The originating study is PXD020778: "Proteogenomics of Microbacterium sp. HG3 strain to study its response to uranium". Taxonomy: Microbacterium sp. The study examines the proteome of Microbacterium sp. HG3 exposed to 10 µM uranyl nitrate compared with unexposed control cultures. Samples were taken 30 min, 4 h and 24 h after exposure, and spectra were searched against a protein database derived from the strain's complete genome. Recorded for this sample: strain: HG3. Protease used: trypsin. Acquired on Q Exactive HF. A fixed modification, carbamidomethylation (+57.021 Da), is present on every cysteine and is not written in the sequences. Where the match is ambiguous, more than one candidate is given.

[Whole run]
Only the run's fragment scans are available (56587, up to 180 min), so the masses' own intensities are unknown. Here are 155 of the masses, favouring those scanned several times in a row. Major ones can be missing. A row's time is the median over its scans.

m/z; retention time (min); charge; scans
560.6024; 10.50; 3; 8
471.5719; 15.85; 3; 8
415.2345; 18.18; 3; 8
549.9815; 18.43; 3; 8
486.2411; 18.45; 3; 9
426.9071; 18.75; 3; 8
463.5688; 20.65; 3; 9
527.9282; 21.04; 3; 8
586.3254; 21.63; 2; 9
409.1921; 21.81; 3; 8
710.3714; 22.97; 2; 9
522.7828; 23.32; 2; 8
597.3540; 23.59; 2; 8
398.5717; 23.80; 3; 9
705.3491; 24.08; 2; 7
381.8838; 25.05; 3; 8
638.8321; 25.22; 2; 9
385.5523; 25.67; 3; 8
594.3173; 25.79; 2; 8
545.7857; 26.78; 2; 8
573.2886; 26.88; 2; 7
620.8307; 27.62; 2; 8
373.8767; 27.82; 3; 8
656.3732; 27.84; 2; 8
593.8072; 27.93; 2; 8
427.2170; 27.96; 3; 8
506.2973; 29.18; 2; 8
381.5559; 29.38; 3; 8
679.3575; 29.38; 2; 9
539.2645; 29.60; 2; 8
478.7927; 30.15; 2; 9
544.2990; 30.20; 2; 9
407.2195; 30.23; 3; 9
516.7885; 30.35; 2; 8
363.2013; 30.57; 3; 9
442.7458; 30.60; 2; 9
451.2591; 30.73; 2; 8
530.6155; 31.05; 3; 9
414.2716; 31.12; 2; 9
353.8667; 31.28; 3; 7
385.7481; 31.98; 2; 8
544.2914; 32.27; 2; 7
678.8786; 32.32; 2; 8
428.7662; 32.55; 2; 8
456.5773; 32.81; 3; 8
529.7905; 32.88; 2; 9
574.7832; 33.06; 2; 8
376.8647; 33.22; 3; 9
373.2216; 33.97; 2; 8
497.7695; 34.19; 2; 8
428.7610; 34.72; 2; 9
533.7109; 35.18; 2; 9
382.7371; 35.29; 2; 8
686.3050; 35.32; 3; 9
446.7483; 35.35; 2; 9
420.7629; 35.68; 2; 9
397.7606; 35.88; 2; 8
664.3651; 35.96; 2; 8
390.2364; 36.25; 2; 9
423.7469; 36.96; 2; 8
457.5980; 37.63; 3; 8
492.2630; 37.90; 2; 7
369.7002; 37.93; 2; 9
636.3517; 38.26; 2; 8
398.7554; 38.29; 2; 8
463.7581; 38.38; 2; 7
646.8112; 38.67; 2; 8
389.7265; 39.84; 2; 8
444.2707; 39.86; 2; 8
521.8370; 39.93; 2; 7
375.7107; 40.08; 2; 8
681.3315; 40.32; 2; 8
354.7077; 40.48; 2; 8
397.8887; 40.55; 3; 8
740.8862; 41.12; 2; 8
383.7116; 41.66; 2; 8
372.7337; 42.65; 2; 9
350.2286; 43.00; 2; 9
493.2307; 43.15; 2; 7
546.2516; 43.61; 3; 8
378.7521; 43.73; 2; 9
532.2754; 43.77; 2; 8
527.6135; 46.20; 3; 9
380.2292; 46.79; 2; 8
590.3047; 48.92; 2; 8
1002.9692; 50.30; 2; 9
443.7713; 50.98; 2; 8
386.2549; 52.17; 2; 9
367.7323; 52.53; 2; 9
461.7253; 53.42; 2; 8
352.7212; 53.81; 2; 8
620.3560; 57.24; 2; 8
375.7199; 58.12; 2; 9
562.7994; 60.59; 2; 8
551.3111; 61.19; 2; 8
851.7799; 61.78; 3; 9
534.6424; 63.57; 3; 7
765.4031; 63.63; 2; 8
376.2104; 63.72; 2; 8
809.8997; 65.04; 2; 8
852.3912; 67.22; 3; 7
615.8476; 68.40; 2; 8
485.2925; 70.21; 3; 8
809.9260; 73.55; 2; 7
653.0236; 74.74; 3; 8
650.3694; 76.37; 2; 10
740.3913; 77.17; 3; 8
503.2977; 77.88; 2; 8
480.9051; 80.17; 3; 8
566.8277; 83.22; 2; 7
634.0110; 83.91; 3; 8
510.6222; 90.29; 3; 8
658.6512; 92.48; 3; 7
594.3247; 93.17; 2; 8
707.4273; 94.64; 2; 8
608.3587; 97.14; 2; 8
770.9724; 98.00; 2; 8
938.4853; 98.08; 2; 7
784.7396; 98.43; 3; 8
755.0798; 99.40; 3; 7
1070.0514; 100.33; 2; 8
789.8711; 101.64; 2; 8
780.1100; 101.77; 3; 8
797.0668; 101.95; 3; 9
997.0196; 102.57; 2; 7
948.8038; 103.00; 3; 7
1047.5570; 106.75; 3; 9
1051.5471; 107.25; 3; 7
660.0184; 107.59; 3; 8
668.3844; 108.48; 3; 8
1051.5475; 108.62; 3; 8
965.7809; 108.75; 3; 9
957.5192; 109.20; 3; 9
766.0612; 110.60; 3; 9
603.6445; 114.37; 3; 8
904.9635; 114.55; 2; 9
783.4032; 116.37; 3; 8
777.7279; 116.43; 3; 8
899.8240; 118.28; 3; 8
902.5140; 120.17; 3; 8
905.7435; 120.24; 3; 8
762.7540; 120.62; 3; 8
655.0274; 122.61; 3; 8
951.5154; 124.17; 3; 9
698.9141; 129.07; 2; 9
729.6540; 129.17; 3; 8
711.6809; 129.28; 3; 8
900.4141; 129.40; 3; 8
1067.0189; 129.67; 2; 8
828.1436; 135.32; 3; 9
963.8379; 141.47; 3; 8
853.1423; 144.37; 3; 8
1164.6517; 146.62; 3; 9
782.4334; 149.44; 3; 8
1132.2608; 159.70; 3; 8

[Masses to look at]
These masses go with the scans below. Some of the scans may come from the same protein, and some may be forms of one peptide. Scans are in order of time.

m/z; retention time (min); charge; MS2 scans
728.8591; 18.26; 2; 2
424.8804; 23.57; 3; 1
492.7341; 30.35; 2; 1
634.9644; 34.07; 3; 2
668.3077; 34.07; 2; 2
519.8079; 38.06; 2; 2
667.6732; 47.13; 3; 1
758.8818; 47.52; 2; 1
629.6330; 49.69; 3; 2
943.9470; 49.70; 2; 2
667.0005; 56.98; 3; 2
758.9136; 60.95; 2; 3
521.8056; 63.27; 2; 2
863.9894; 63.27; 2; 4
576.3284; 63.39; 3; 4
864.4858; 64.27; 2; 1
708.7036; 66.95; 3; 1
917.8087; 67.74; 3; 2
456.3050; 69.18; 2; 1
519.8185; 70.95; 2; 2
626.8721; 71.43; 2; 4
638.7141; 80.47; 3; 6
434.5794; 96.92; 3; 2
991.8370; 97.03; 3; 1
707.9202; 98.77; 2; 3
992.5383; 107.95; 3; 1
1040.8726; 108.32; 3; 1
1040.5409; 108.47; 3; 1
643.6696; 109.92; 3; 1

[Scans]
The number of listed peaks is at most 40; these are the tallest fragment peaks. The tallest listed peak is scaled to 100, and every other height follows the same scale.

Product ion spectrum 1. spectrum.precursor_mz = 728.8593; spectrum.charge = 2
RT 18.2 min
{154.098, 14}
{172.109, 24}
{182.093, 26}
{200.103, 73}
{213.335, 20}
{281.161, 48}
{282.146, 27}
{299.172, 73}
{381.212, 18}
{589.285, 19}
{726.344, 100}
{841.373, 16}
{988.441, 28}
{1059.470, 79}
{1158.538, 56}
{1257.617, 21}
Ion assignments: {"y(5)": 589.285, "y(6) +H": 726.344, "y(7) +D": 841.373, "y(8) +F": 988.441, "y(9) +A": 1059.470, "y(10) +V": 1158.538, "y(11) +V": 1257.617, "b(2) +QA": 200.103, "b(3) +V": 299.172, "b(2)-H2O": 182.093, "b(3)-H2O": 281.161, "b(3)-NH3": 282.146, "b(4)-NH3": 381.212, "a(2)": 172.109}
Ranked matches:
1. QAVVAFDHGYHGR | 99%
From: 4-aminobutyrate--2-oxoglutarate transaminase (gabT, A0ACD4B3L7, Microbacterium maritypicum)

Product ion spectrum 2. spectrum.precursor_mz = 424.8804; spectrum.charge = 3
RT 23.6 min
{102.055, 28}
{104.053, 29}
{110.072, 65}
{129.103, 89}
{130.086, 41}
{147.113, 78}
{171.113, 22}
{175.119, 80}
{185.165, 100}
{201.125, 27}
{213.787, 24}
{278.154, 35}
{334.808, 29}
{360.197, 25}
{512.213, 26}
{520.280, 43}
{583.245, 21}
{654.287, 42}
Ion assignments: {"y(1) +K": 147.113, "y(2) +M": 278.154, "y(4) +EL": 520.280, "b(5)": 512.213, "b(6) +A": 583.245, "b(7) +A": 654.287, "y(1)-H2O": 129.103, "y(1)-NH3": 130.086, "AV internal": 171.113, "imm E": 102.055, "imm M": 104.053, "imm H": 110.072}
Ranked matches:
1. SGHTEAAVELMK | 99%
From: Bifunctional 3,4-dihydroxy-2-butanone-4-phosphate synthase/GTP cyclohydrolase II (NMQ05_12355, A0ACD4B2Z0, Microbacterium maritypicum)

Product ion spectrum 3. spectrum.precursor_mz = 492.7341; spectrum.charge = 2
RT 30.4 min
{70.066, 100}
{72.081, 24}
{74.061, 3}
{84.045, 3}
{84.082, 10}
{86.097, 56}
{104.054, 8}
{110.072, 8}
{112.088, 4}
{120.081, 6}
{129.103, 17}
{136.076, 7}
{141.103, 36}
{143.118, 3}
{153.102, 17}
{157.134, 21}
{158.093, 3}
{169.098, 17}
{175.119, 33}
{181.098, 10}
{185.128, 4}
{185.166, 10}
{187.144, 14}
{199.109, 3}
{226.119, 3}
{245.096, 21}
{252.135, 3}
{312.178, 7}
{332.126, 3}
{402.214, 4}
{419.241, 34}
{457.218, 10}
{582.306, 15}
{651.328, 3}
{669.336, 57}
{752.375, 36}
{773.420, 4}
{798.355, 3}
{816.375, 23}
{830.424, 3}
Ion assignments: {"y(1) +R": 175.119, "y(3) +PF": 419.241, "y(4) +Y": 582.306, "y(5) +S": 669.336, "y(6) +M[Oxidation]": 816.375, "y(7)++ +P": 457.218, "b(2) +AP": 169.098, "y(1)-NH3": 158.093, "y(3)-NH3": 402.214, "y(5)-H2O": 651.328, "y(6)-CH4SO": 752.375, "y(6)-H2O": 798.355, "b(3)-CH4SO": 252.135, "a(2)": 141.103, "PM[Oxidation] internal": 245.096, "PM[Oxidation]S internal": 332.126, "imm P": 70.066, "imm M": 104.054, "imm R-NH3": 112.088, "imm F": 120.081, "imm Y": 136.076}
Ranked matches:
1. APM[Oxidation]SYPFR | 99%
From: 4-aminobutyrate--2-oxoglutarate transaminase (gabT, A0ACD4B3L7, Microbacterium maritypicum)

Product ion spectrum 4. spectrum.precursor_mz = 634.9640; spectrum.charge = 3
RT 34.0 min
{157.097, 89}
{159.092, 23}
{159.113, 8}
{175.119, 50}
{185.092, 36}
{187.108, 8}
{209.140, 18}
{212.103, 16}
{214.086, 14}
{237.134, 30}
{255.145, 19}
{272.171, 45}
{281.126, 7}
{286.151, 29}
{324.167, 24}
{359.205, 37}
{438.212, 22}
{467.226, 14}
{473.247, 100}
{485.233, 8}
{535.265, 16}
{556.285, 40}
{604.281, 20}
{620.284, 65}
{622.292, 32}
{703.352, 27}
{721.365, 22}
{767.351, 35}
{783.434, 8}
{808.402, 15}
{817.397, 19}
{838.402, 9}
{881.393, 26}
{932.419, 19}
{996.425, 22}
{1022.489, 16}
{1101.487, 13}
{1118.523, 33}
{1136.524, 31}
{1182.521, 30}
Ion assignments: {"y(1) +R": 175.119, "y(2) +P": 272.171, "y(3) +S": 359.205, "y(4) +N": 473.247, "y(5) +M[Oxidation]": 620.284, "y(6) +F": 767.351, "y(7) +N": 881.393, "y(8) +D": 996.425, "y(10) +SV": 1182.521, "b(2) +SP": 185.092, "b(5) +NSV": 485.233, "b(6) +H": 622.292, "b(7) +V": 721.365, "b(8) +S": 808.402, "b(10) +VD": 1022.489, "b(11) +N": 1136.524, "y(2)-NH3": 255.145, "y(5)-CH4SO": 556.285, "y(7)-CH4SO": 817.397, "y(8)-CH4SO": 932.419, "b(3)-H2O": 281.126, "b(5)-H2O": 467.226, "b(6)-H2O": 604.281, "b(7)-H2O": 703.352, "b(11)-H2O": 1118.523, "a(2)": 157.097, "SV-CO internal": 159.113, "SV internal": 187.108, "VH-CO internal": 209.140, "PN internal": 212.103, "VH internal": 237.134, "SVH internal": 324.167, "NSVH internal": 438.212, "PNSVH internal": 535.265}
Ranked matches:
1. SPNSVHVSVDNFM[Oxidation]NSPR | 99%

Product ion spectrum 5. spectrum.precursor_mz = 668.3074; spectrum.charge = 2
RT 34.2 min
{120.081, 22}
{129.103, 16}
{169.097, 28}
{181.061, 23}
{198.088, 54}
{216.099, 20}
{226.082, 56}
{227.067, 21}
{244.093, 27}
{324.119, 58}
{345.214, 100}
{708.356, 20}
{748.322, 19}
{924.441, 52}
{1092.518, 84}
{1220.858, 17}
Ion assignments: {"y(3) +PTK": 345.214, "y(6) +TFD": 708.356, "y(10)": 1092.518, "b(2) +QD": 244.093, "y(1)-H2O": 129.103, "b(2)-H2O": 226.082, "b(2)-NH3": 227.067, "b(3)-NH3": 324.119, "a(2)": 216.099, "PA internal": 169.097, "imm F": 120.081}
Ranked matches:
1. QDPATDTFDPTK | 90%

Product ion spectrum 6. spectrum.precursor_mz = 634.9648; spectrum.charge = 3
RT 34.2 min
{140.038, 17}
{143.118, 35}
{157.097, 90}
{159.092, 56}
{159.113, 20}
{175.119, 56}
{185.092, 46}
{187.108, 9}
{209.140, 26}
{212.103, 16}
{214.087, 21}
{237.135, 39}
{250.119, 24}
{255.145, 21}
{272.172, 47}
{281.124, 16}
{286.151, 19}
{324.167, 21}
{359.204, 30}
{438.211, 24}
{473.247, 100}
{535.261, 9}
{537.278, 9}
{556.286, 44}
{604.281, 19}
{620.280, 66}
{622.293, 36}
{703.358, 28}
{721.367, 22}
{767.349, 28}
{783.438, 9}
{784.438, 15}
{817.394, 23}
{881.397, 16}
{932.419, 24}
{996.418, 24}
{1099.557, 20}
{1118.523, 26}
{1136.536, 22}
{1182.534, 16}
The same precursor as scan 4 and at about the same time. Shared peaks include scan 4's y(2), y(3), y(4), y(5), y(6), y(7), y(8) and y(10).
Ion assignments: {"y(1) +R": 175.119, "y(2) +P": 272.172, "y(3) +S": 359.204, "y(4) +N": 473.247, "y(5) +M[Oxidation]": 620.280, "y(6) +F": 767.349, "y(7) +N": 881.397, "y(8) +D": 996.418, "y(10) +SV": 1182.534, "b(2) +SP": 185.092, "b(6)": 622.293, "b(7) +V": 721.367, "b(11)": 1136.536, "y(2)-NH3": 255.145, "y(5)-CH4SO": 556.286, "y(7)-CH4SO": 817.394, "y(8)-CH4SO": 932.419, "b(3)-H2O": 281.124, "b(6)-H2O": 604.281, "b(7)-H2O": 703.358, "b(11)-H2O": 1118.523, "a(2)": 157.097, "SV-CO internal": 159.113, "SV internal": 187.108, "VH-CO internal": 209.140, "PN internal": 212.103, "VH internal": 237.135, "SVH internal": 324.167, "NSVH internal": 438.211, "PNSVH internal": 535.261}
Ranked matches:
1. SPNSVHVSVDNFM[Oxidation]NSPR | 99%

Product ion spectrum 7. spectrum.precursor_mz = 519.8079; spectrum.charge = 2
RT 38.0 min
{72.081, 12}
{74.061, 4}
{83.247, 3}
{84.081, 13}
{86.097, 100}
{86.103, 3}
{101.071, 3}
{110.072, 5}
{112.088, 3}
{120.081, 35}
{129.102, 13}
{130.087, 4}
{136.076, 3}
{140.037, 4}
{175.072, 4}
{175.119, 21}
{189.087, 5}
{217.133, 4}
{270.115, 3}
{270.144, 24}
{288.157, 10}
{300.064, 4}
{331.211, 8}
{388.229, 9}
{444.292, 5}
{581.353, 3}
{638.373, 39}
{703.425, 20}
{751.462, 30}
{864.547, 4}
Ion assignments: {"y(1) +R": 175.119, "y(3) +GV": 331.211, "y(4) +I": 444.292, "y(5) +H": 581.353, "y(6) +G": 638.373, "y(7) +L": 751.462, "y(8) +L": 864.547, "b(2) +SS": 175.072, "b(3) +L": 288.157, "b(3)-H2O": 270.144, "imm V": 72.081, "imm L/I": 86.097, "imm H": 110.072, "imm R-NH3": 112.088}
Ranked matches:
1. SSLLGHIGVR | 50%
2. SSILGHIGVR | 50%
Mass alone cannot separate the I and L versions.
From: Alanine racemase (PWF71_11400, A0AAJ5SHI1, Microbacterium maritypicum)

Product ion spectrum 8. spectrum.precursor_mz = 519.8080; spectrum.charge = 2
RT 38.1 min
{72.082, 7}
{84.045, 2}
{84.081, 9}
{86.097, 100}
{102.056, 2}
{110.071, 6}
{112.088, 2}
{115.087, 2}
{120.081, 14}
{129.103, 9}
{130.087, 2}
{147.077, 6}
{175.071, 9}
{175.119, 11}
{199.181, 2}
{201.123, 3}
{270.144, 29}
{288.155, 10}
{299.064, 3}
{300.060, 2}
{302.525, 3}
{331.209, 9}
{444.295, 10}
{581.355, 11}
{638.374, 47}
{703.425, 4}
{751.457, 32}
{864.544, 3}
Ion assignments: {"y(1) +R": 175.119, "y(3) +GV": 331.209, "y(4) +I": 444.295, "y(5) +H": 581.355, "y(6) +G": 638.374, "y(7) +L": 751.457, "y(8) +L": 864.544, "b(2) +SS": 175.071, "b(3) +L": 288.155, "b(3)-H2O": 270.144, "a(2)": 147.077, "SL internal": 201.123, "imm V": 72.082, "imm L/I": 86.097, "imm H": 110.071, "imm R-NH3": 112.088}
Ranked matches:
1. SSLLGHIGVR | 50%
2. SSILGHIGVR | 50%
Mass alone cannot separate the I and L versions.
From: Alanine racemase (PWF71_11400, A0AAJ5SHI1, Microbacterium maritypicum)

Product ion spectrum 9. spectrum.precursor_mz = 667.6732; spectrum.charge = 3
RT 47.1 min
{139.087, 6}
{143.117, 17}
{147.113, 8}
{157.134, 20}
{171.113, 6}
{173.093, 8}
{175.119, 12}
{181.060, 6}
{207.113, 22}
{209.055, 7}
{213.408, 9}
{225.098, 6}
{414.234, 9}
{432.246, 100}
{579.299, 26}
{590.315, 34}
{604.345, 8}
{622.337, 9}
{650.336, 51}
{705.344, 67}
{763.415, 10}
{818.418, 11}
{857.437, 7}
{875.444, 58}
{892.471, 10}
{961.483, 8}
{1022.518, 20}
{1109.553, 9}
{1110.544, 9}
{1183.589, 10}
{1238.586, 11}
Ion assignments: {"y(1) +K": 147.113, "y(4) +PST": 432.246, "y(6) +GT": 590.315, "y(7) +D": 705.344, "y(8) +I": 818.418, "y(9) +G": 875.444, "y(10) +F": 1022.518, "y(11) +S": 1109.553, "y(12) +E": 1238.586, "b(5)": 579.299, "b(6) +A": 650.336, "b(7) +I": 763.415, "b(8) +E": 892.471, "b(11) +SFG": 1183.589, "y(4)-H2O": 414.234, "y(9)-H2O": 857.437, "b(9)-H2O": 961.483, "GI-CO internal": 143.117, "GI internal": 171.113}
Ranked matches:
1. GDRIHAIESFGIDGTPSTK | 99%
From: Large ribosomal subunit protein uL4 (rplD, A0A4Y4B138, Microbacterium maritypicum)

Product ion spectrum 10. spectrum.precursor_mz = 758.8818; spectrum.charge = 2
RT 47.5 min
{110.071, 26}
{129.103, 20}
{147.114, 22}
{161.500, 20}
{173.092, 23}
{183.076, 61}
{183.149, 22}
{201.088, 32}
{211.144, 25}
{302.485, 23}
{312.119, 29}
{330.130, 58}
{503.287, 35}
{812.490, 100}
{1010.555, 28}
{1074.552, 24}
Ion assignments: {"y(1) +K": 147.114, "y(4) +EQV": 503.287, "y(7) +PIV": 812.490, "y(9) +DM[Oxidation]": 1074.552, "b(2) +EA": 201.088, "b(3) +E": 330.130, "y(1)-H2O": 129.103, "y(9)-CH4SO": 1010.555, "b(2)-H2O": 183.076, "b(3)-H2O": 312.119, "a(2)": 173.092, "PI-CO internal": 183.149, "PI internal": 211.144}
Ranked matches:
1. EAEIDM[Oxidation]PIVEQVK | 99%
From: Glycerol-3-phosphate dehydrogenase [NAD(P)+] (gpsA, A0AAJ5SL08, Microbacterium maritypicum)

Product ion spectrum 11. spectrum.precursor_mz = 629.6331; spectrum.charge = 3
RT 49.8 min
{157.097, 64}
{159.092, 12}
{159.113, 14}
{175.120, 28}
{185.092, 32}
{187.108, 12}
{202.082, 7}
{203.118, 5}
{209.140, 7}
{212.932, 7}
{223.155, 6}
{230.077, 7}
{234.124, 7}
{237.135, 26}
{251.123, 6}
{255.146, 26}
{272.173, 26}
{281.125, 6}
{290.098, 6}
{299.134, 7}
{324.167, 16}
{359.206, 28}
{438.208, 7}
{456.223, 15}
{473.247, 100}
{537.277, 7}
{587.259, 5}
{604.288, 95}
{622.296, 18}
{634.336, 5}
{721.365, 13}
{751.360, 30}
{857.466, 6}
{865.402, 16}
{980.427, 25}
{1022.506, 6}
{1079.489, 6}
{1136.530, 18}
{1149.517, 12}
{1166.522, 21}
Relative to scan 4, this peptide measures about 15.99 Da lighter. Recurring here: scan 4's b(2), b(6), b(7), b(11), y(1), y(2), y(3) and y(4). Shifted by that mass: that scan's y(5) to 604.288, y(6) to 751.360, y(7) to 865.402, y(8) to 980.427, y(10) to 1166.522.
Ion assignments: {"y(1) +R": 175.120, "y(2) +P": 272.173, "y(3) +S": 359.206, "y(4) +N": 473.247, "y(5) +M": 604.288, "y(6) +F": 751.360, "y(7) +N": 865.402, "y(8) +D": 980.427, "y(9) +V": 1079.489, "y(10) +S": 1166.522, "b(2) +SP": 185.092, "b(3) +N": 299.134, "b(6) +SVH": 622.296, "b(7) +V": 721.365, "b(11)": 1136.530, "y(2)-NH3": 255.146, "y(4)-NH3": 456.223, "y(5)-NH3": 587.259, "b(3)-H2O": 281.125, "a(2)": 157.097, "SV-CO internal": 159.113, "SV internal": 187.108, "NS internal": 202.082, "VH-CO internal": 209.140, "DN internal": 230.077, "VH internal": 237.135, "SVH internal": 324.167, "NSVH internal": 438.208, "PNSVHV internal": 634.336}
Ranked matches:
1. SPNSVHVSVDNFMNSPR | 99%

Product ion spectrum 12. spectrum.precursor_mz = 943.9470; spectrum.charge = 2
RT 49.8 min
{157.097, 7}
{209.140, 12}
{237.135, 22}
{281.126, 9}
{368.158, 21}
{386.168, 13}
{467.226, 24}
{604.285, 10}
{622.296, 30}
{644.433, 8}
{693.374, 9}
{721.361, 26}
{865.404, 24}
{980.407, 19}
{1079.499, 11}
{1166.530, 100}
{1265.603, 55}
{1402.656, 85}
Same neutral mass as scan 11, in a different charge state and at about the same time. Shared peaks include that scan's b(6), b(7), y(5), y(7), y(9) and y(10).
Ion assignments: {"y(5)": 604.285, "y(7) +NF": 865.404, "y(9) +VD": 1079.499, "y(10) +S": 1166.530, "y(11) +V": 1265.603, "y(12) +H": 1402.656, "b(4)": 386.168, "b(6) +VH": 622.296, "b(7) +V": 721.361, "b(3)-H2O": 281.126, "b(4)-H2O": 368.158, "b(5)-H2O": 467.226, "a(2)": 157.097, "a(7)": 693.374, "VH-CO internal": 209.140, "VH internal": 237.135}
Ranked matches:
1. SPNSVHVSVDNFMNSPR | 99%

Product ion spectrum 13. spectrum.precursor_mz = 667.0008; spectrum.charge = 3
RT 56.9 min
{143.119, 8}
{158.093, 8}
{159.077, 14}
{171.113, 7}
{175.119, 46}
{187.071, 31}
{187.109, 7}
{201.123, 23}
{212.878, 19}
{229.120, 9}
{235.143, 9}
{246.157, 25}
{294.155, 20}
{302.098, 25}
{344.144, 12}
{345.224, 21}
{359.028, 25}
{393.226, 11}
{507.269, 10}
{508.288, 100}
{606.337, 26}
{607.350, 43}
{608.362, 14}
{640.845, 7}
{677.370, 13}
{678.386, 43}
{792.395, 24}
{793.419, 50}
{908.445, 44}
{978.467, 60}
Ion assignments: {"y(1) +R": 175.119, "y(2) +A": 246.157, "y(3) +V": 345.224, "y(4) +Y": 508.288, "y(5) +V": 607.350, "y(6) +A": 678.386, "y(7) +D": 793.419, "y(8) +D": 908.445, "b(3) +VGH": 294.155, "b(4) +V": 393.226, "b(5) +N": 507.269, "b(6) +V": 606.337, "b(7) +A": 677.370, "b(8) +D": 792.395, "b(10) +AD": 978.467, "y(1)-NH3": 158.093, "VA-CO internal": 143.119, "AD-CO internal": 159.077, "VA internal": 171.113, "AD internal": 187.071, "DL-CO internal": 201.123, "DL internal": 229.120, "DAD internal": 302.098, "DLD internal": 344.144}
Ranked matches:
1. VGHVNVADADLDDAVYVAR | 99%

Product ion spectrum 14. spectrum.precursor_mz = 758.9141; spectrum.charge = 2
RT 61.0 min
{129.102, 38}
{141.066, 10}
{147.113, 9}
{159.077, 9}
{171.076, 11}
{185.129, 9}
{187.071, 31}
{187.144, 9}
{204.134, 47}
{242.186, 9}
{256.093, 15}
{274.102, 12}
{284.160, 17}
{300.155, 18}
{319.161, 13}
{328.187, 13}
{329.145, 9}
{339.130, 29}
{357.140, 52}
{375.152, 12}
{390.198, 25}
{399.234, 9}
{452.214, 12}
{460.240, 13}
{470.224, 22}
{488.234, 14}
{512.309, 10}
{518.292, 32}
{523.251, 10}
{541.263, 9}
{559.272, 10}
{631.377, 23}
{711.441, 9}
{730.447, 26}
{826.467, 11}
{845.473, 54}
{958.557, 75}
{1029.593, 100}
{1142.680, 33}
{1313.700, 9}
Ion assignments: {"y(1) +K": 147.113, "y(2) +G": 204.134, "y(3) +D": 319.161, "y(4) +A": 390.198, "y(5) +K": 518.292, "y(6) +L": 631.377, "y(7) +V": 730.447, "y(8) +D": 845.473, "y(9) +L": 958.557, "y(10) +A": 1029.593, "y(11) +L": 1142.680, "b(2) +AD": 187.071, "b(3) +S": 274.102, "b(4) +T": 375.152, "b(5) +L": 488.234, "b(6) +A": 559.272, "b(13)": 1313.700, "y(1)-H2O": 129.102, "b(3)-H2O": 256.093, "b(4)-H2O": 357.140, "b(5)-H2O": 470.224, "b(6)-H2O": 541.263, "a(2)": 159.077, "a(5)": 460.240, "LA internal": 185.129, "LK internal": 242.186, "ALD internal": 300.155, "LDV internal": 328.187}
Ranked matches:
1. ADSTLALDVLKADGK | 99%
From: Large ribosomal subunit protein uL4 (rplD, A0A4Y4B138, Microbacterium maritypicum)

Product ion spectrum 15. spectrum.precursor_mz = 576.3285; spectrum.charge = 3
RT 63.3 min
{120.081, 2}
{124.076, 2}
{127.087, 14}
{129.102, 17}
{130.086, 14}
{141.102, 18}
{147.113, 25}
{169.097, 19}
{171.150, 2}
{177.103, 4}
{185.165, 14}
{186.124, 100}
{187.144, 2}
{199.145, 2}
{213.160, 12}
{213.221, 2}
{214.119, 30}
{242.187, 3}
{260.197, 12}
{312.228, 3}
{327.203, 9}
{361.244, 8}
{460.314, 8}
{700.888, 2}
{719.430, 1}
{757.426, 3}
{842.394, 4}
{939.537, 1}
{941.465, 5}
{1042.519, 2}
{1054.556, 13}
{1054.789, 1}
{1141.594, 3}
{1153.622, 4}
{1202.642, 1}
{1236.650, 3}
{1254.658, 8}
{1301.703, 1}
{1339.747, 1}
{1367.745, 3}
Ion assignments: {"y(1) +K": 147.113, "y(2) +L": 260.197, "y(3) +T": 361.244, "y(4) +V": 460.314, "y(10)": 1202.642, "y(11) +V": 1301.703, "y(12)++ +V": 700.888, "y(13)++ +L": 757.426, "b(2) +NV": 214.119, "b(3) +L": 327.203, "y(1)-H2O": 129.102, "y(1)-NH3": 130.086, "y(2)-H2O": 242.187, "a(2)": 186.124, "VV-CO internal": 171.150, "VL-CO internal": 185.165, "VV internal": 199.145, "VL internal": 213.160, "VLV internal": 312.228}
Ranked matches:
1. NVLVVIERNDDVTLK | 99%
From: Large ribosomal subunit protein uL4 (rplD, A0A4Y4B138, Microbacterium maritypicum)

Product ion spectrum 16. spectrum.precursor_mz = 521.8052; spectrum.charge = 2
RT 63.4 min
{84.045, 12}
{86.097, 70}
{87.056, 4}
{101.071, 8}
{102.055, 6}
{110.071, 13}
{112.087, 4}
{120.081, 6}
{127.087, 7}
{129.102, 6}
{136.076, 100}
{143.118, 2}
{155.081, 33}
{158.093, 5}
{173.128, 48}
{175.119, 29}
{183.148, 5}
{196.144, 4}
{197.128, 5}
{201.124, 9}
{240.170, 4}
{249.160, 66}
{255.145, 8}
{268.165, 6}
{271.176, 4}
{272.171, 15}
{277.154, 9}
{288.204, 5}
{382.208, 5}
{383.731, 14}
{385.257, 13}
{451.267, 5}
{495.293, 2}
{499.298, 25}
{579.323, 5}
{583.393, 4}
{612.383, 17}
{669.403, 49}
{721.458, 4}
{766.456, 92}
Ion assignments: {"y(1) +R": 175.119, "y(2) +P": 272.171, "y(3) +L": 385.257, "y(4) +N": 499.298, "y(5) +I": 612.383, "y(6) +G": 669.403, "y(7) +P": 766.456, "y(7)++": 383.731, "b(2) +YL": 277.154, "y(1)-NH3": 158.093, "y(2)-NH3": 255.145, "a(2)": 249.160, "PG-CO internal": 127.087, "PG internal": 155.081, "LPG internal": 268.165, "PGIN internal": 382.208, "PGINL internal": 495.293, "imm L/I": 86.097, "imm N": 87.056, "imm R-NH3": 112.087, "imm Y": 136.076}
Ranked matches:
1. YLPGINLPR | 99%
From: Glycerol-3-phosphate dehydrogenase [NAD(P)+] (gpsA, A0AAJ5SL08, Microbacterium maritypicum)

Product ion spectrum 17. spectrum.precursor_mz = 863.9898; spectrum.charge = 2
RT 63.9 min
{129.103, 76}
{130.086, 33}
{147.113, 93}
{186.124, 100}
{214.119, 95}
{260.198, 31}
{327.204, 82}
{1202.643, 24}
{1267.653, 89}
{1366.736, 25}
Same neutral mass as scan 15, at another charge. Recurring here: that scan's b(2), b(3), y(1), y(2) and y(10).
Ion assignments: {"y(1) +K": 147.113, "y(2) +L": 260.198, "y(10)": 1202.643, "b(2) +NV": 214.119, "b(3) +L": 327.204, "b(12)": 1366.736, "y(1)-H2O": 129.103, "y(1)-NH3": 130.086, "a(2)": 186.124}
Ranked matches:
1. NVLVVIERNDDVTLK | 99%
From: Large ribosomal subunit protein uL4 (rplD, A0A4Y4B138, Microbacterium maritypicum)

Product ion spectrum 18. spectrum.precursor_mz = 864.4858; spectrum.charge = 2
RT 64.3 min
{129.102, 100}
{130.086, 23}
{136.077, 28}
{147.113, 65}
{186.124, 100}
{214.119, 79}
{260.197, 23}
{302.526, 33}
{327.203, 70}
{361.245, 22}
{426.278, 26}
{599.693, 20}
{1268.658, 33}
Ion assignments: {"y(1) +K": 147.113, "y(2) +L": 260.197, "y(3) +T": 361.245, "b(2) +NV": 214.119, "b(3) +L": 327.203, "b(11)": 1268.658, "y(1)-H2O": 129.102, "y(1)-NH3": 130.086, "a(2)": 186.124}
Ranked matches:
1. NVLVVIERDDDVTLK | 90%
From: Large ribosomal subunit protein uL4 (rplD, A0A4Y4B138, Microbacterium maritypicum) (or a close relative)

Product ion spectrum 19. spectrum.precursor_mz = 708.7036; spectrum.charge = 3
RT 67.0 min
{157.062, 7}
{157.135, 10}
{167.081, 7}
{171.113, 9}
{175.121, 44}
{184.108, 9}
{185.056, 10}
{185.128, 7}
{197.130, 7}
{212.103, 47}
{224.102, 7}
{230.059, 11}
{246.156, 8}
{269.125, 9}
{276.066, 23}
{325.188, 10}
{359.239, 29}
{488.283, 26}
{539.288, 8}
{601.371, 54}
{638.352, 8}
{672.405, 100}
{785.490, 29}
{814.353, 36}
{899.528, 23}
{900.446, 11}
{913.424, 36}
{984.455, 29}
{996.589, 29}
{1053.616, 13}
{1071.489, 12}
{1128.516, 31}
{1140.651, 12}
Ion assignments: {"y(1) +R": 175.121, "y(2) +A": 246.156, "y(3) +I": 359.239, "y(4) +E": 488.283, "y(5) +L": 601.371, "y(6) +A": 672.405, "y(7) +L": 785.490, "y(8) +N": 899.528, "y(9) +P": 996.589, "y(10) +G": 1053.616, "y(11) +S": 1140.651, "b(2) +CD": 276.066, "b(7)": 814.353, "b(8) +V": 913.424, "b(9) +A": 984.455, "b(10) +S": 1071.489, "b(11) +G": 1128.516, "LA-CO internal": 157.135, "VA internal": 171.113, "PN-CO internal": 184.108, "LA internal": 185.128, "PN internal": 212.103, "GPN internal": 269.125, "PNL internal": 325.188, "PNLALE internal": 638.352}
Ranked matches:
1. CDPDRVAVASGPNLALEIAR | 99%
From: Glycerol-3-phosphate dehydrogenase [NAD(P)+] (gpsA, A0AAJ5SL08, Microbacterium maritypicum)

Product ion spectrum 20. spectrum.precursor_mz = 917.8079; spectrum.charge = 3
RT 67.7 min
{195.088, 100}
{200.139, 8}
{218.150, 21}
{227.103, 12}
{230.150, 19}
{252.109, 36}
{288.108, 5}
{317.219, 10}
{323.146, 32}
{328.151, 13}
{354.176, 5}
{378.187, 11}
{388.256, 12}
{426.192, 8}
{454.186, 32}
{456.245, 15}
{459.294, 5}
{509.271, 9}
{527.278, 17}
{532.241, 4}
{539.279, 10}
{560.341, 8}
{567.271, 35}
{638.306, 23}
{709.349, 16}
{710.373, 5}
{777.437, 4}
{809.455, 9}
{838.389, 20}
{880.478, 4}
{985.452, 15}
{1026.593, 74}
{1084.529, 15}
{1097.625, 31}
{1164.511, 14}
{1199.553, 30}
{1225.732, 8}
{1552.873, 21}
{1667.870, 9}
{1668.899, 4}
Ion assignments: {"y(2) +AK": 218.150, "y(3) +V": 317.219, "y(4) +A": 388.256, "y(5) +A": 459.294, "y(5)++": 230.150, "y(6) +T": 560.341, "y(11)": 1026.593, "y(12) +A": 1097.625, "y(13) +K": 1225.732, "y(16) +PET": 1552.873, "b(2) +GH": 195.088, "b(3) +G": 252.109, "b(4) +A": 323.146, "b(5) +M": 454.186, "b(6) +I": 567.271, "b(7) +A": 638.306, "b(8) +A": 709.349, "b(9) +E": 838.389, "b(10) +F": 985.452, "b(11) +V": 1084.529, "b(12) +D": 1199.553, "y(2)-H2O": 200.139, "a(5)": 426.192, "a(6)": 539.279, "PE internal": 227.103, "PET internal": 328.151, "APNA internal": 354.176, "PETK internal": 456.245}
Ranked matches:
1. GHGAMIAAEFVDPETKAPNAALTAAVAK | 99%
From: 4-aminobutyrate--2-oxoglutarate transaminase (gabT, A0ACD4B3L7, Microbacterium maritypicum)

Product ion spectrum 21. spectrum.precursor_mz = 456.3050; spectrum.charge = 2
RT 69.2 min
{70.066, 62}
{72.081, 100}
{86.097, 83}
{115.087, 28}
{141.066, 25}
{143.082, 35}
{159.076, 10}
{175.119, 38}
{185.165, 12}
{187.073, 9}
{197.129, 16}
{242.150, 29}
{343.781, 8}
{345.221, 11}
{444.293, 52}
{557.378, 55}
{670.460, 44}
Ion assignments: {"y(1) +R": 175.119, "y(4) +GVL": 444.293, "y(5) +L": 557.378, "y(6) +L": 670.460, "b(2) +AA": 143.082, "b(3) +V": 242.150, "a(2)": 115.087, "imm V": 72.081, "imm L/I": 86.097}
Ranked matches:
1. AAVLLGVLR | 99%

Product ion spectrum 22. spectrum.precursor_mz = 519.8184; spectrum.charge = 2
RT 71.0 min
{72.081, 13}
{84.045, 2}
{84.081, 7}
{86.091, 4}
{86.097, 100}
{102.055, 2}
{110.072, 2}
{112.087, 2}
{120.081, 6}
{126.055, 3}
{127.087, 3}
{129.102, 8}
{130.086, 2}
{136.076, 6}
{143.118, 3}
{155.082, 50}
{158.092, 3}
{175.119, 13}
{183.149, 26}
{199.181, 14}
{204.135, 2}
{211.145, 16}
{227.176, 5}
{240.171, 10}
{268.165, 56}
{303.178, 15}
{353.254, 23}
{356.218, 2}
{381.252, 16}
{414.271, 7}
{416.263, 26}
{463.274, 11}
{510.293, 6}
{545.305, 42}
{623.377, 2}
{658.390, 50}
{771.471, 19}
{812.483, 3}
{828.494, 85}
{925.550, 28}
Ion assignments: {"y(1) +R": 175.119, "y(3) +GA": 303.178, "y(4) +L": 416.263, "y(5) +E": 545.305, "y(6) +I": 658.390, "y(7) +L": 771.471, "y(8) +G": 828.494, "y(9) +P": 925.550, "y(9)++": 463.274, "b(2) +LP": 211.145, "b(3) +G": 268.165, "b(4) +L": 381.252, "b(6) +IE": 623.377, "y(1)-NH3": 158.092, "a(2)": 183.149, "a(3)": 240.171, "a(4)": 353.254, "PG-CO internal": 127.087, "PG internal": 155.082, "LI-CO internal": 199.181, "LI internal": 227.176, "LIE internal": 356.218, "PGLIE internal": 510.293, "imm E-H2O": 84.045, "imm L/I": 86.097, "imm E": 102.055, "imm R-NH3": 112.087}
Ranked matches:
1. LPGLIELGAR | 75%
2. LPGLLELGAR | 25%
Mass alone cannot separate the I and L versions.
From: Bifunctional 3,4-dihydroxy-2-butanone-4-phosphate synthase/GTP cyclohydrolase II (NMQ05_12355, A0ACD4B2Z0, Microbacterium maritypicum)

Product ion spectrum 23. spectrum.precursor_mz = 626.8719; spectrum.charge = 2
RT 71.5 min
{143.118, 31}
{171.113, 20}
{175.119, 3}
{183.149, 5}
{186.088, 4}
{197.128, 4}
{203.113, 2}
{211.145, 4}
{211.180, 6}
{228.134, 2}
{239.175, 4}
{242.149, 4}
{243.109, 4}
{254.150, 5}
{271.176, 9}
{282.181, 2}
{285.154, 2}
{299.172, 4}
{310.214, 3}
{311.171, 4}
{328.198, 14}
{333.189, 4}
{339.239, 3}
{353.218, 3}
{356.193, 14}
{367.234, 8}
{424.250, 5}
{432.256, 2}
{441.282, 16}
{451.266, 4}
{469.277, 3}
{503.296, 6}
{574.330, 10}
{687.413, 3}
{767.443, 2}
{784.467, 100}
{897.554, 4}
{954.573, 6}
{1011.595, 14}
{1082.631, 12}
Ion assignments: {"y(1) +R": 175.119, "y(3) +TG": 333.189, "y(4) +V": 432.256, "y(5) +A": 503.296, "y(6) +A": 574.330, "y(7) +L": 687.413, "y(8) +P": 784.467, "y(9) +L": 897.554, "y(10) +G": 954.573, "y(11) +G": 1011.595, "y(12) +A": 1082.631, "b(2) +GI": 171.113, "b(3) +A": 242.149, "b(4) +G": 299.172, "b(5) +G": 356.193, "b(6) +L": 469.277, "y(8)-NH3": 767.443, "b(6)-H2O": 451.266, "a(2)": 143.118, "a(4)": 271.176, "a(5)": 328.198, "a(6)": 441.282, "LP-CO internal": 183.149, "AGG internal": 186.088, "LP internal": 211.145, "GGL internal": 228.134, "PLA internal": 282.181, "PLAA internal": 353.218}
Ranked matches:
1. GIAGGLPLAAVTGR | 99%
From: 4-aminobutyrate--2-oxoglutarate transaminase (gabT, A0ACD4B3L7, Microbacterium maritypicum)

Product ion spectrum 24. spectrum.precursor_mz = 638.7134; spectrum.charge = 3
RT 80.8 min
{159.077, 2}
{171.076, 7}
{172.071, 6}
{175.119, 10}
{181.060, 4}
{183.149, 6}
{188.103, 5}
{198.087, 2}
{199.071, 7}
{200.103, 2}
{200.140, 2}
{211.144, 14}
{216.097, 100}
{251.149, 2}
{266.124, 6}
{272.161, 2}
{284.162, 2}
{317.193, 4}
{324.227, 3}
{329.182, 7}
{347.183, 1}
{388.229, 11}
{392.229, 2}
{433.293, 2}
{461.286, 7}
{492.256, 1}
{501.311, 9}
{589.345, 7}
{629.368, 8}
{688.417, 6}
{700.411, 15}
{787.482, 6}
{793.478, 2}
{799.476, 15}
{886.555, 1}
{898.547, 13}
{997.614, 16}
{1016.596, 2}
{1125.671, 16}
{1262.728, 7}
Ion assignments: {"y(1) +R": 175.119, "y(3) +AA": 317.193, "y(4) +A": 388.229, "y(5) +L": 501.311, "y(6) +Q": 629.368, "y(7) +A": 700.411, "y(8) +V": 799.476, "y(9) +V": 898.547, "y(10) +V": 997.614, "y(11) +Q": 1125.671, "y(12) +H": 1262.728, "y(13)++ +I": 688.417, "y(15)++ +PL": 793.478, "b(2) +TN": 216.097, "b(3) +I": 329.182, "b(9)": 1016.596, "b(2)-H2O": 198.087, "b(2)-NH3": 199.071, "a(2)": 188.103, "IP-CO internal": 183.149, "AQ internal": 200.103, "IP internal": 211.144, "IH internal": 251.149, "HQ internal": 266.124, "IPL internal": 324.227, "PLIH internal": 461.286, "PLIHQ internal": 589.345}
Ranked matches:
1. TNIPLIHQVVVAQLAAAR | 99%
From: Large ribosomal subunit protein uL4 (rplD, A0A4Y4B138, Microbacterium maritypicum)

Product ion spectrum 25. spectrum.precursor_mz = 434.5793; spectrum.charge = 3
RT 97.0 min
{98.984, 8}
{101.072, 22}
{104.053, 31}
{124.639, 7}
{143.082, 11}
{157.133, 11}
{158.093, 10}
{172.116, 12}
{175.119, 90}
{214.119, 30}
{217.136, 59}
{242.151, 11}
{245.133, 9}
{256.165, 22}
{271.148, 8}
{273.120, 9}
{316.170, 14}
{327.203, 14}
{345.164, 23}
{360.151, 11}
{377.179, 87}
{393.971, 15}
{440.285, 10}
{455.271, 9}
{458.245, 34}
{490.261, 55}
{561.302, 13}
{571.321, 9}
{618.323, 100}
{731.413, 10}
Ion assignments: {"y(1) +R": 175.119, "y(3) +SD": 377.179, "y(4) +L": 490.261, "y(5) +A": 561.302, "y(6) +G": 618.323, "y(7) +L": 731.413, "b(2) +MI": 245.133, "b(3) +A": 316.170, "b(5) +AA": 458.245, "y(1)-NH3": 158.093, "y(2)-NH3": 273.120, "y(3)-NH3": 360.151, "a(2)": 217.136, "AA internal": 143.082, "AAA internal": 214.119, "LGA internal": 242.151, "IAA internal": 256.165, "IAAA internal": 327.203, "imm M": 104.053}
Ranked matches:
1. MIAAALLGALSDR | 99%
From: Large ribosomal subunit protein uL4 (rplD, A0A4Y4B138, Microbacterium maritypicum)

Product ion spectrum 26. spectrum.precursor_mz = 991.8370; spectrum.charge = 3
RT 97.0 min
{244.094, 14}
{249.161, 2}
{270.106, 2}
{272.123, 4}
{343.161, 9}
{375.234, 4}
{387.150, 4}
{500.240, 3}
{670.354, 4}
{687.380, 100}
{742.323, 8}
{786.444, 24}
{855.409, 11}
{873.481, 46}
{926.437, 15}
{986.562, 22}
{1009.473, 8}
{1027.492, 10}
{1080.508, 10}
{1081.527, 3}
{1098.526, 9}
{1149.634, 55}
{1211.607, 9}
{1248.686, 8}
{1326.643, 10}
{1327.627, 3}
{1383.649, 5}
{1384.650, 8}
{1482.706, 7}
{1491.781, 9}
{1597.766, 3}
Ion assignments: {"y(3) +SLR": 375.234, "y(6) +PSQ": 687.380, "y(7) +V": 786.444, "y(8) +S": 873.481, "y(9) +L": 986.562, "y(10) +Y": 1149.634, "y(11) +V": 1248.686, "y(13) +DQ": 1491.781, "b(7)": 742.323, "b(8) +L": 855.409, "b(9) +A": 926.437, "b(10) +T": 1027.492, "b(11) +A": 1098.526, "b(12) +L": 1211.607, "b(13) +D": 1326.643, "b(14) +G": 1383.649, "b(15) +V": 1482.706, "b(16) +D": 1597.766, "y(6)-NH3": 670.354, "b(10)-H2O": 1009.473, "b(11)-H2O": 1080.508, "DQ internal": 244.094, "DGV internal": 272.123, "VDQ internal": 343.161, "DGVD internal": 387.150, "b(14) isotope": 1384.650}
Ranked matches:
1. TMAATHELATALDGVDQVYLSVPSQSLR | 99%
From: Glycerol-3-phosphate dehydrogenase [NAD(P)+] (gpsA, A0AAJ5SL08, Microbacterium maritypicum)

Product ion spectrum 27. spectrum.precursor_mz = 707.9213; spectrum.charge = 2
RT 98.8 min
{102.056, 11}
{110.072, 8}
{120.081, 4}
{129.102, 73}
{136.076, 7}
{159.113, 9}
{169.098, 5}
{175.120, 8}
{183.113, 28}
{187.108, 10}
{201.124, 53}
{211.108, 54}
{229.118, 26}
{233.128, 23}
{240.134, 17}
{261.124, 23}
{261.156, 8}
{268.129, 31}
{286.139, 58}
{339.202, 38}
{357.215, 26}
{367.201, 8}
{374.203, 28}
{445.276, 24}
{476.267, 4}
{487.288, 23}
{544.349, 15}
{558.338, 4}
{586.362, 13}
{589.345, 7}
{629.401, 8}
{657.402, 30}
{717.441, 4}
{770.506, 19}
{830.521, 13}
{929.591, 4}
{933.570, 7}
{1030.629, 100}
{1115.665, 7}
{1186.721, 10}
Ion assignments: {"y(1) +R": 175.120, "y(4) +PGF": 476.267, "y(5) +L": 589.345, "y(6) +K": 717.441, "y(7) +L": 830.521, "y(8) +V": 929.591, "y(10) +DA": 1115.665, "y(10)++": 558.338, "b(2) +SV": 187.108, "b(2)-H2O": 169.098, "a(2)": 159.113, "imm F": 120.081}
Ranked matches:
1. SVLDAVLKLPGFR | 90%
From: Alanine racemase (PWF71_11400, A0AAJ5SHI1, Microbacterium maritypicum)

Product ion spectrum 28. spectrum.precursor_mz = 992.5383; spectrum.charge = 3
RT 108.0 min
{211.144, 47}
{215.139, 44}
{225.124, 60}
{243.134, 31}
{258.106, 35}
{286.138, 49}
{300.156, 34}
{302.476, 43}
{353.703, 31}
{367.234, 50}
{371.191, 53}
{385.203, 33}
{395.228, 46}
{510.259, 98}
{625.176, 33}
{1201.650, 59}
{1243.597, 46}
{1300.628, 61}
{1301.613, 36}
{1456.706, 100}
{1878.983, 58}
Ion assignments: {"y(10)": 1243.597, "y(11) +G": 1300.628, "y(13) +GV": 1456.706, "y(17)": 1878.983, "b(2) +EL": 243.134, "b(3) +G": 300.156, "b(2)-H2O": 225.124, "b(4)-H2O": 395.228, "b(5)-H2O": 510.259, "a(2)": 215.139, "PL internal": 211.144, "EQ internal": 258.106, "GLD internal": 286.138, "IEQ internal": 371.191}
Ranked matches:
1. ELGLDVIEQVPLIVGVGPNNHQYLETK selected as M+1 | 60%
2. other | 40%
From: Bifunctional 3,4-dihydroxy-2-butanone-4-phosphate synthase/GTP cyclohydrolase II (NMQ05_12355, A0ACD4B2Z0, Microbacterium maritypicum), if the peptide is right

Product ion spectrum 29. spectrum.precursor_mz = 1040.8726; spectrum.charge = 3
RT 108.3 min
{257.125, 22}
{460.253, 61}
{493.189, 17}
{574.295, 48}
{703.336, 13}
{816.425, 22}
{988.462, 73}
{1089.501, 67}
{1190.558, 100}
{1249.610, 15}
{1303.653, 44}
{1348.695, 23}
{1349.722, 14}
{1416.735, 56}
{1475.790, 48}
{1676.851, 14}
Ion assignments: {"y(4)": 460.253, "y(5) +N": 574.295, "y(6) +E": 703.336, "y(7) +L": 816.425, "y(9) +GD": 988.462, "y(10) +T": 1089.501, "y(11) +T": 1190.558, "y(12) +L": 1303.653, "y(13) +L": 1416.735, "b(10)": 1249.610, "b(11) +V": 1348.695, "AGQ internal": 257.125}
Ranked matches:
1. YQESLRPFDIVAGQVLLTTGDLENPTSR selected as M+1 | 90%
From: Glutamate 5-kinase (proB, A0ACD4BA98, Microbacterium maritypicum)

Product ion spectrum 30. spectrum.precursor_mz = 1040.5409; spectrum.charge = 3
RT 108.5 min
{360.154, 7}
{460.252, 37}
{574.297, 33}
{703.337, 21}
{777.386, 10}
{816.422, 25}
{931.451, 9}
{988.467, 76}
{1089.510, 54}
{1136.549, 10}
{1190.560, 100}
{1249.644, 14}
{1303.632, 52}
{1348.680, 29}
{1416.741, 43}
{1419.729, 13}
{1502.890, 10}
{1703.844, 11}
Ion assignments: {"y(4)": 460.252, "y(5) +N": 574.297, "y(6) +E": 703.337, "y(7) +L": 816.422, "y(8) +D": 931.451, "y(9) +G": 988.467, "y(10) +T": 1089.510, "y(11) +T": 1190.560, "y(12) +L": 1303.632, "y(13) +L": 1416.741, "b(6)": 777.386, "b(9) +PFD": 1136.549, "b(10) +I": 1249.644, "b(11) +V": 1348.680, "b(12) +A": 1419.729, "b(15) +GQV": 1703.844, "PFD internal": 360.154}
Ranked matches:
1. YQESLRPFDIVAGQVLLTTGDLENPTSR | 99%
From: Glutamate 5-kinase (proB, A0ACD4BA98, Microbacterium maritypicum)

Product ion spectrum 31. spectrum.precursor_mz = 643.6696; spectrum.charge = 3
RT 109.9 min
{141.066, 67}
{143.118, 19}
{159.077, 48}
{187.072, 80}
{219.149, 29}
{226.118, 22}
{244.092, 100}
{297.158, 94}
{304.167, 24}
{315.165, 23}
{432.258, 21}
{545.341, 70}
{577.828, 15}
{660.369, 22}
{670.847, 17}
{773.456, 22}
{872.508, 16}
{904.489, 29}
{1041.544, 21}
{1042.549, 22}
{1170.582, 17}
Ion assignments: {"y(4)": 432.258, "y(5) +I": 545.341, "y(6) +D": 660.369, "y(7) +I": 773.456, "y(8) +M": 904.489, "y(9) +H": 1041.544, "y(10) +E": 1170.582, "y(12)++ +GL": 670.847, "b(2) +AD": 187.072, "b(3) +G": 244.092, "a(2)": 159.077, "GVF internal": 304.167, "y(9) isotope": 1042.549}
Ranked matches:
1. ADGVFVGLEHMIDIGIRS | 99%

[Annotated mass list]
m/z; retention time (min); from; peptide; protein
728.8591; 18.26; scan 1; QAVVAFDHGYHGR; gabT
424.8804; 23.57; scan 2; SGHTEAAVELMK; Bifunctional 3,4-dihydroxy-2-butanone-4-phosphate synthase/GTP cyclohydrolase II (A0ACD4B2Z0)
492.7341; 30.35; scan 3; APM[Oxidation]SYPFR; gabT
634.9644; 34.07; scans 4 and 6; SPNSVHVSVDNFM[Oxidation]NSPR; -
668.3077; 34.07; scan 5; QDPATDTFDPTK; -
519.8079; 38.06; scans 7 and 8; SSLLGHIGVR (I or L uncertain); Alanine racemase (A0AAJ5SHI1)
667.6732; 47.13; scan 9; GDRIHAIESFGIDGTPSTK; rplD
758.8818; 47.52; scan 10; EAEIDM[Oxidation]PIVEQVK; gpsA
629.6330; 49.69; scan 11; SPNSVHVSVDNFMNSPR; -
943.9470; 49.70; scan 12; SPNSVHVSVDNFMNSPR; -
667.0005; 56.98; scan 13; VGHVNVADADLDDAVYVAR; -
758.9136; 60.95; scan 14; ADSTLALDVLKADGK; rplD
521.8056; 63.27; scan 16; YLPGINLPR; gpsA
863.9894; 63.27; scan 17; NVLVVIERNDDVTLK; rplD
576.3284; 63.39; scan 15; NVLVVIERNDDVTLK; rplD
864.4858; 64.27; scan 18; NVLVVIERDDDVTLK; rplD (or a close relative)
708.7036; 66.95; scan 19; CDPDRVAVASGPNLALEIAR; gpsA
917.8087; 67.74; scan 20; GHGAMIAAEFVDPETKAPNAALTAAVAK; gabT
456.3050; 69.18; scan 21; AAVLLGVLR; -
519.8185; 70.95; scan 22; LPGLIELGAR (I or L uncertain); Bifunctional 3,4-dihydroxy-2-butanone-4-phosphate synthase/GTP cyclohydrolase II (A0ACD4B2Z0)
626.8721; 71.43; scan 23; GIAGGLPLAAVTGR; gabT
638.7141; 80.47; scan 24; TNIPLIHQVVVAQLAAAR; rplD
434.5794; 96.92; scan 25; MIAAALLGALSDR; rplD
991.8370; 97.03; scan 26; TMAATHELATALDGVDQVYLSVPSQSLR; gpsA
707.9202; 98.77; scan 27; SVLDAVLKLPGFR; Alanine racemase (A0AAJ5SHI1)
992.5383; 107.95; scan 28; ELGLDVIEQVPLIVGVGPNNHQYLETK selected as M+1 (uncertain); Bifunctional 3,4-dihydroxy-2-butanone-4-phosphate synthase/GTP cyclohydrolase II (A0ACD4B2Z0), if the peptide is right
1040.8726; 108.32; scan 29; YQESLRPFDIVAGQVLLTTGDLENPTSR selected as M+1; proB
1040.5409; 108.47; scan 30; YQESLRPFDIVAGQVLLTTGDLENPTSR; proB
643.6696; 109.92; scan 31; ADGVFVGLEHMIDIGIRS; -

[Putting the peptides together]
- Scans 1, 3, 20 and 23: 4 peptides of 4-aminobutyrate--2-oxoglutarate transaminase (gabT, A0ACD4B3L7, Microbacterium maritypicum). These scans cover residues 158-170, 198-205, 299-312 and 380-407 of its 454 residues.
- Scans 2 and 22: 2 peptides of Bifunctional 3,4-dihydroxy-2-butanone-4-phosphate synthase/GTP cyclohydrolase II (NMQ05_12355, A0ACD4B2Z0, Microbacterium maritypicum). These scans cover residues 141-152 and 175-184 of its 422 residues. Scan 28 may belong here too.
- Scans 7, 8 and 27: 2 peptides of Alanine racemase (PWF71_11400, A0AAJ5SHI1, Microbacterium maritypicum). These scans cover residues 77-89 and 171-180 of its 415 residues.
- Scans 9, 14, 15, 17, 18, 24 and 25: 6 peptides of Large ribosomal subunit protein uL4 (rplD, A0A4Y4B138, Microbacterium maritypicum). These scans cover residues 2-16, 32-49, 109-121, 124-142 and 156-170 of its 220 residues. 1 of the peptides could also come from a close relative.
- Scans 10, 16, 19 and 26: 4 peptides of Glycerol-3-phosphate dehydrogenase [NAD(P)+] (gpsA, A0AAJ5SL08, Microbacterium maritypicum). These scans cover residues 58-94, 136-155 and 305-317 of its 377 residues.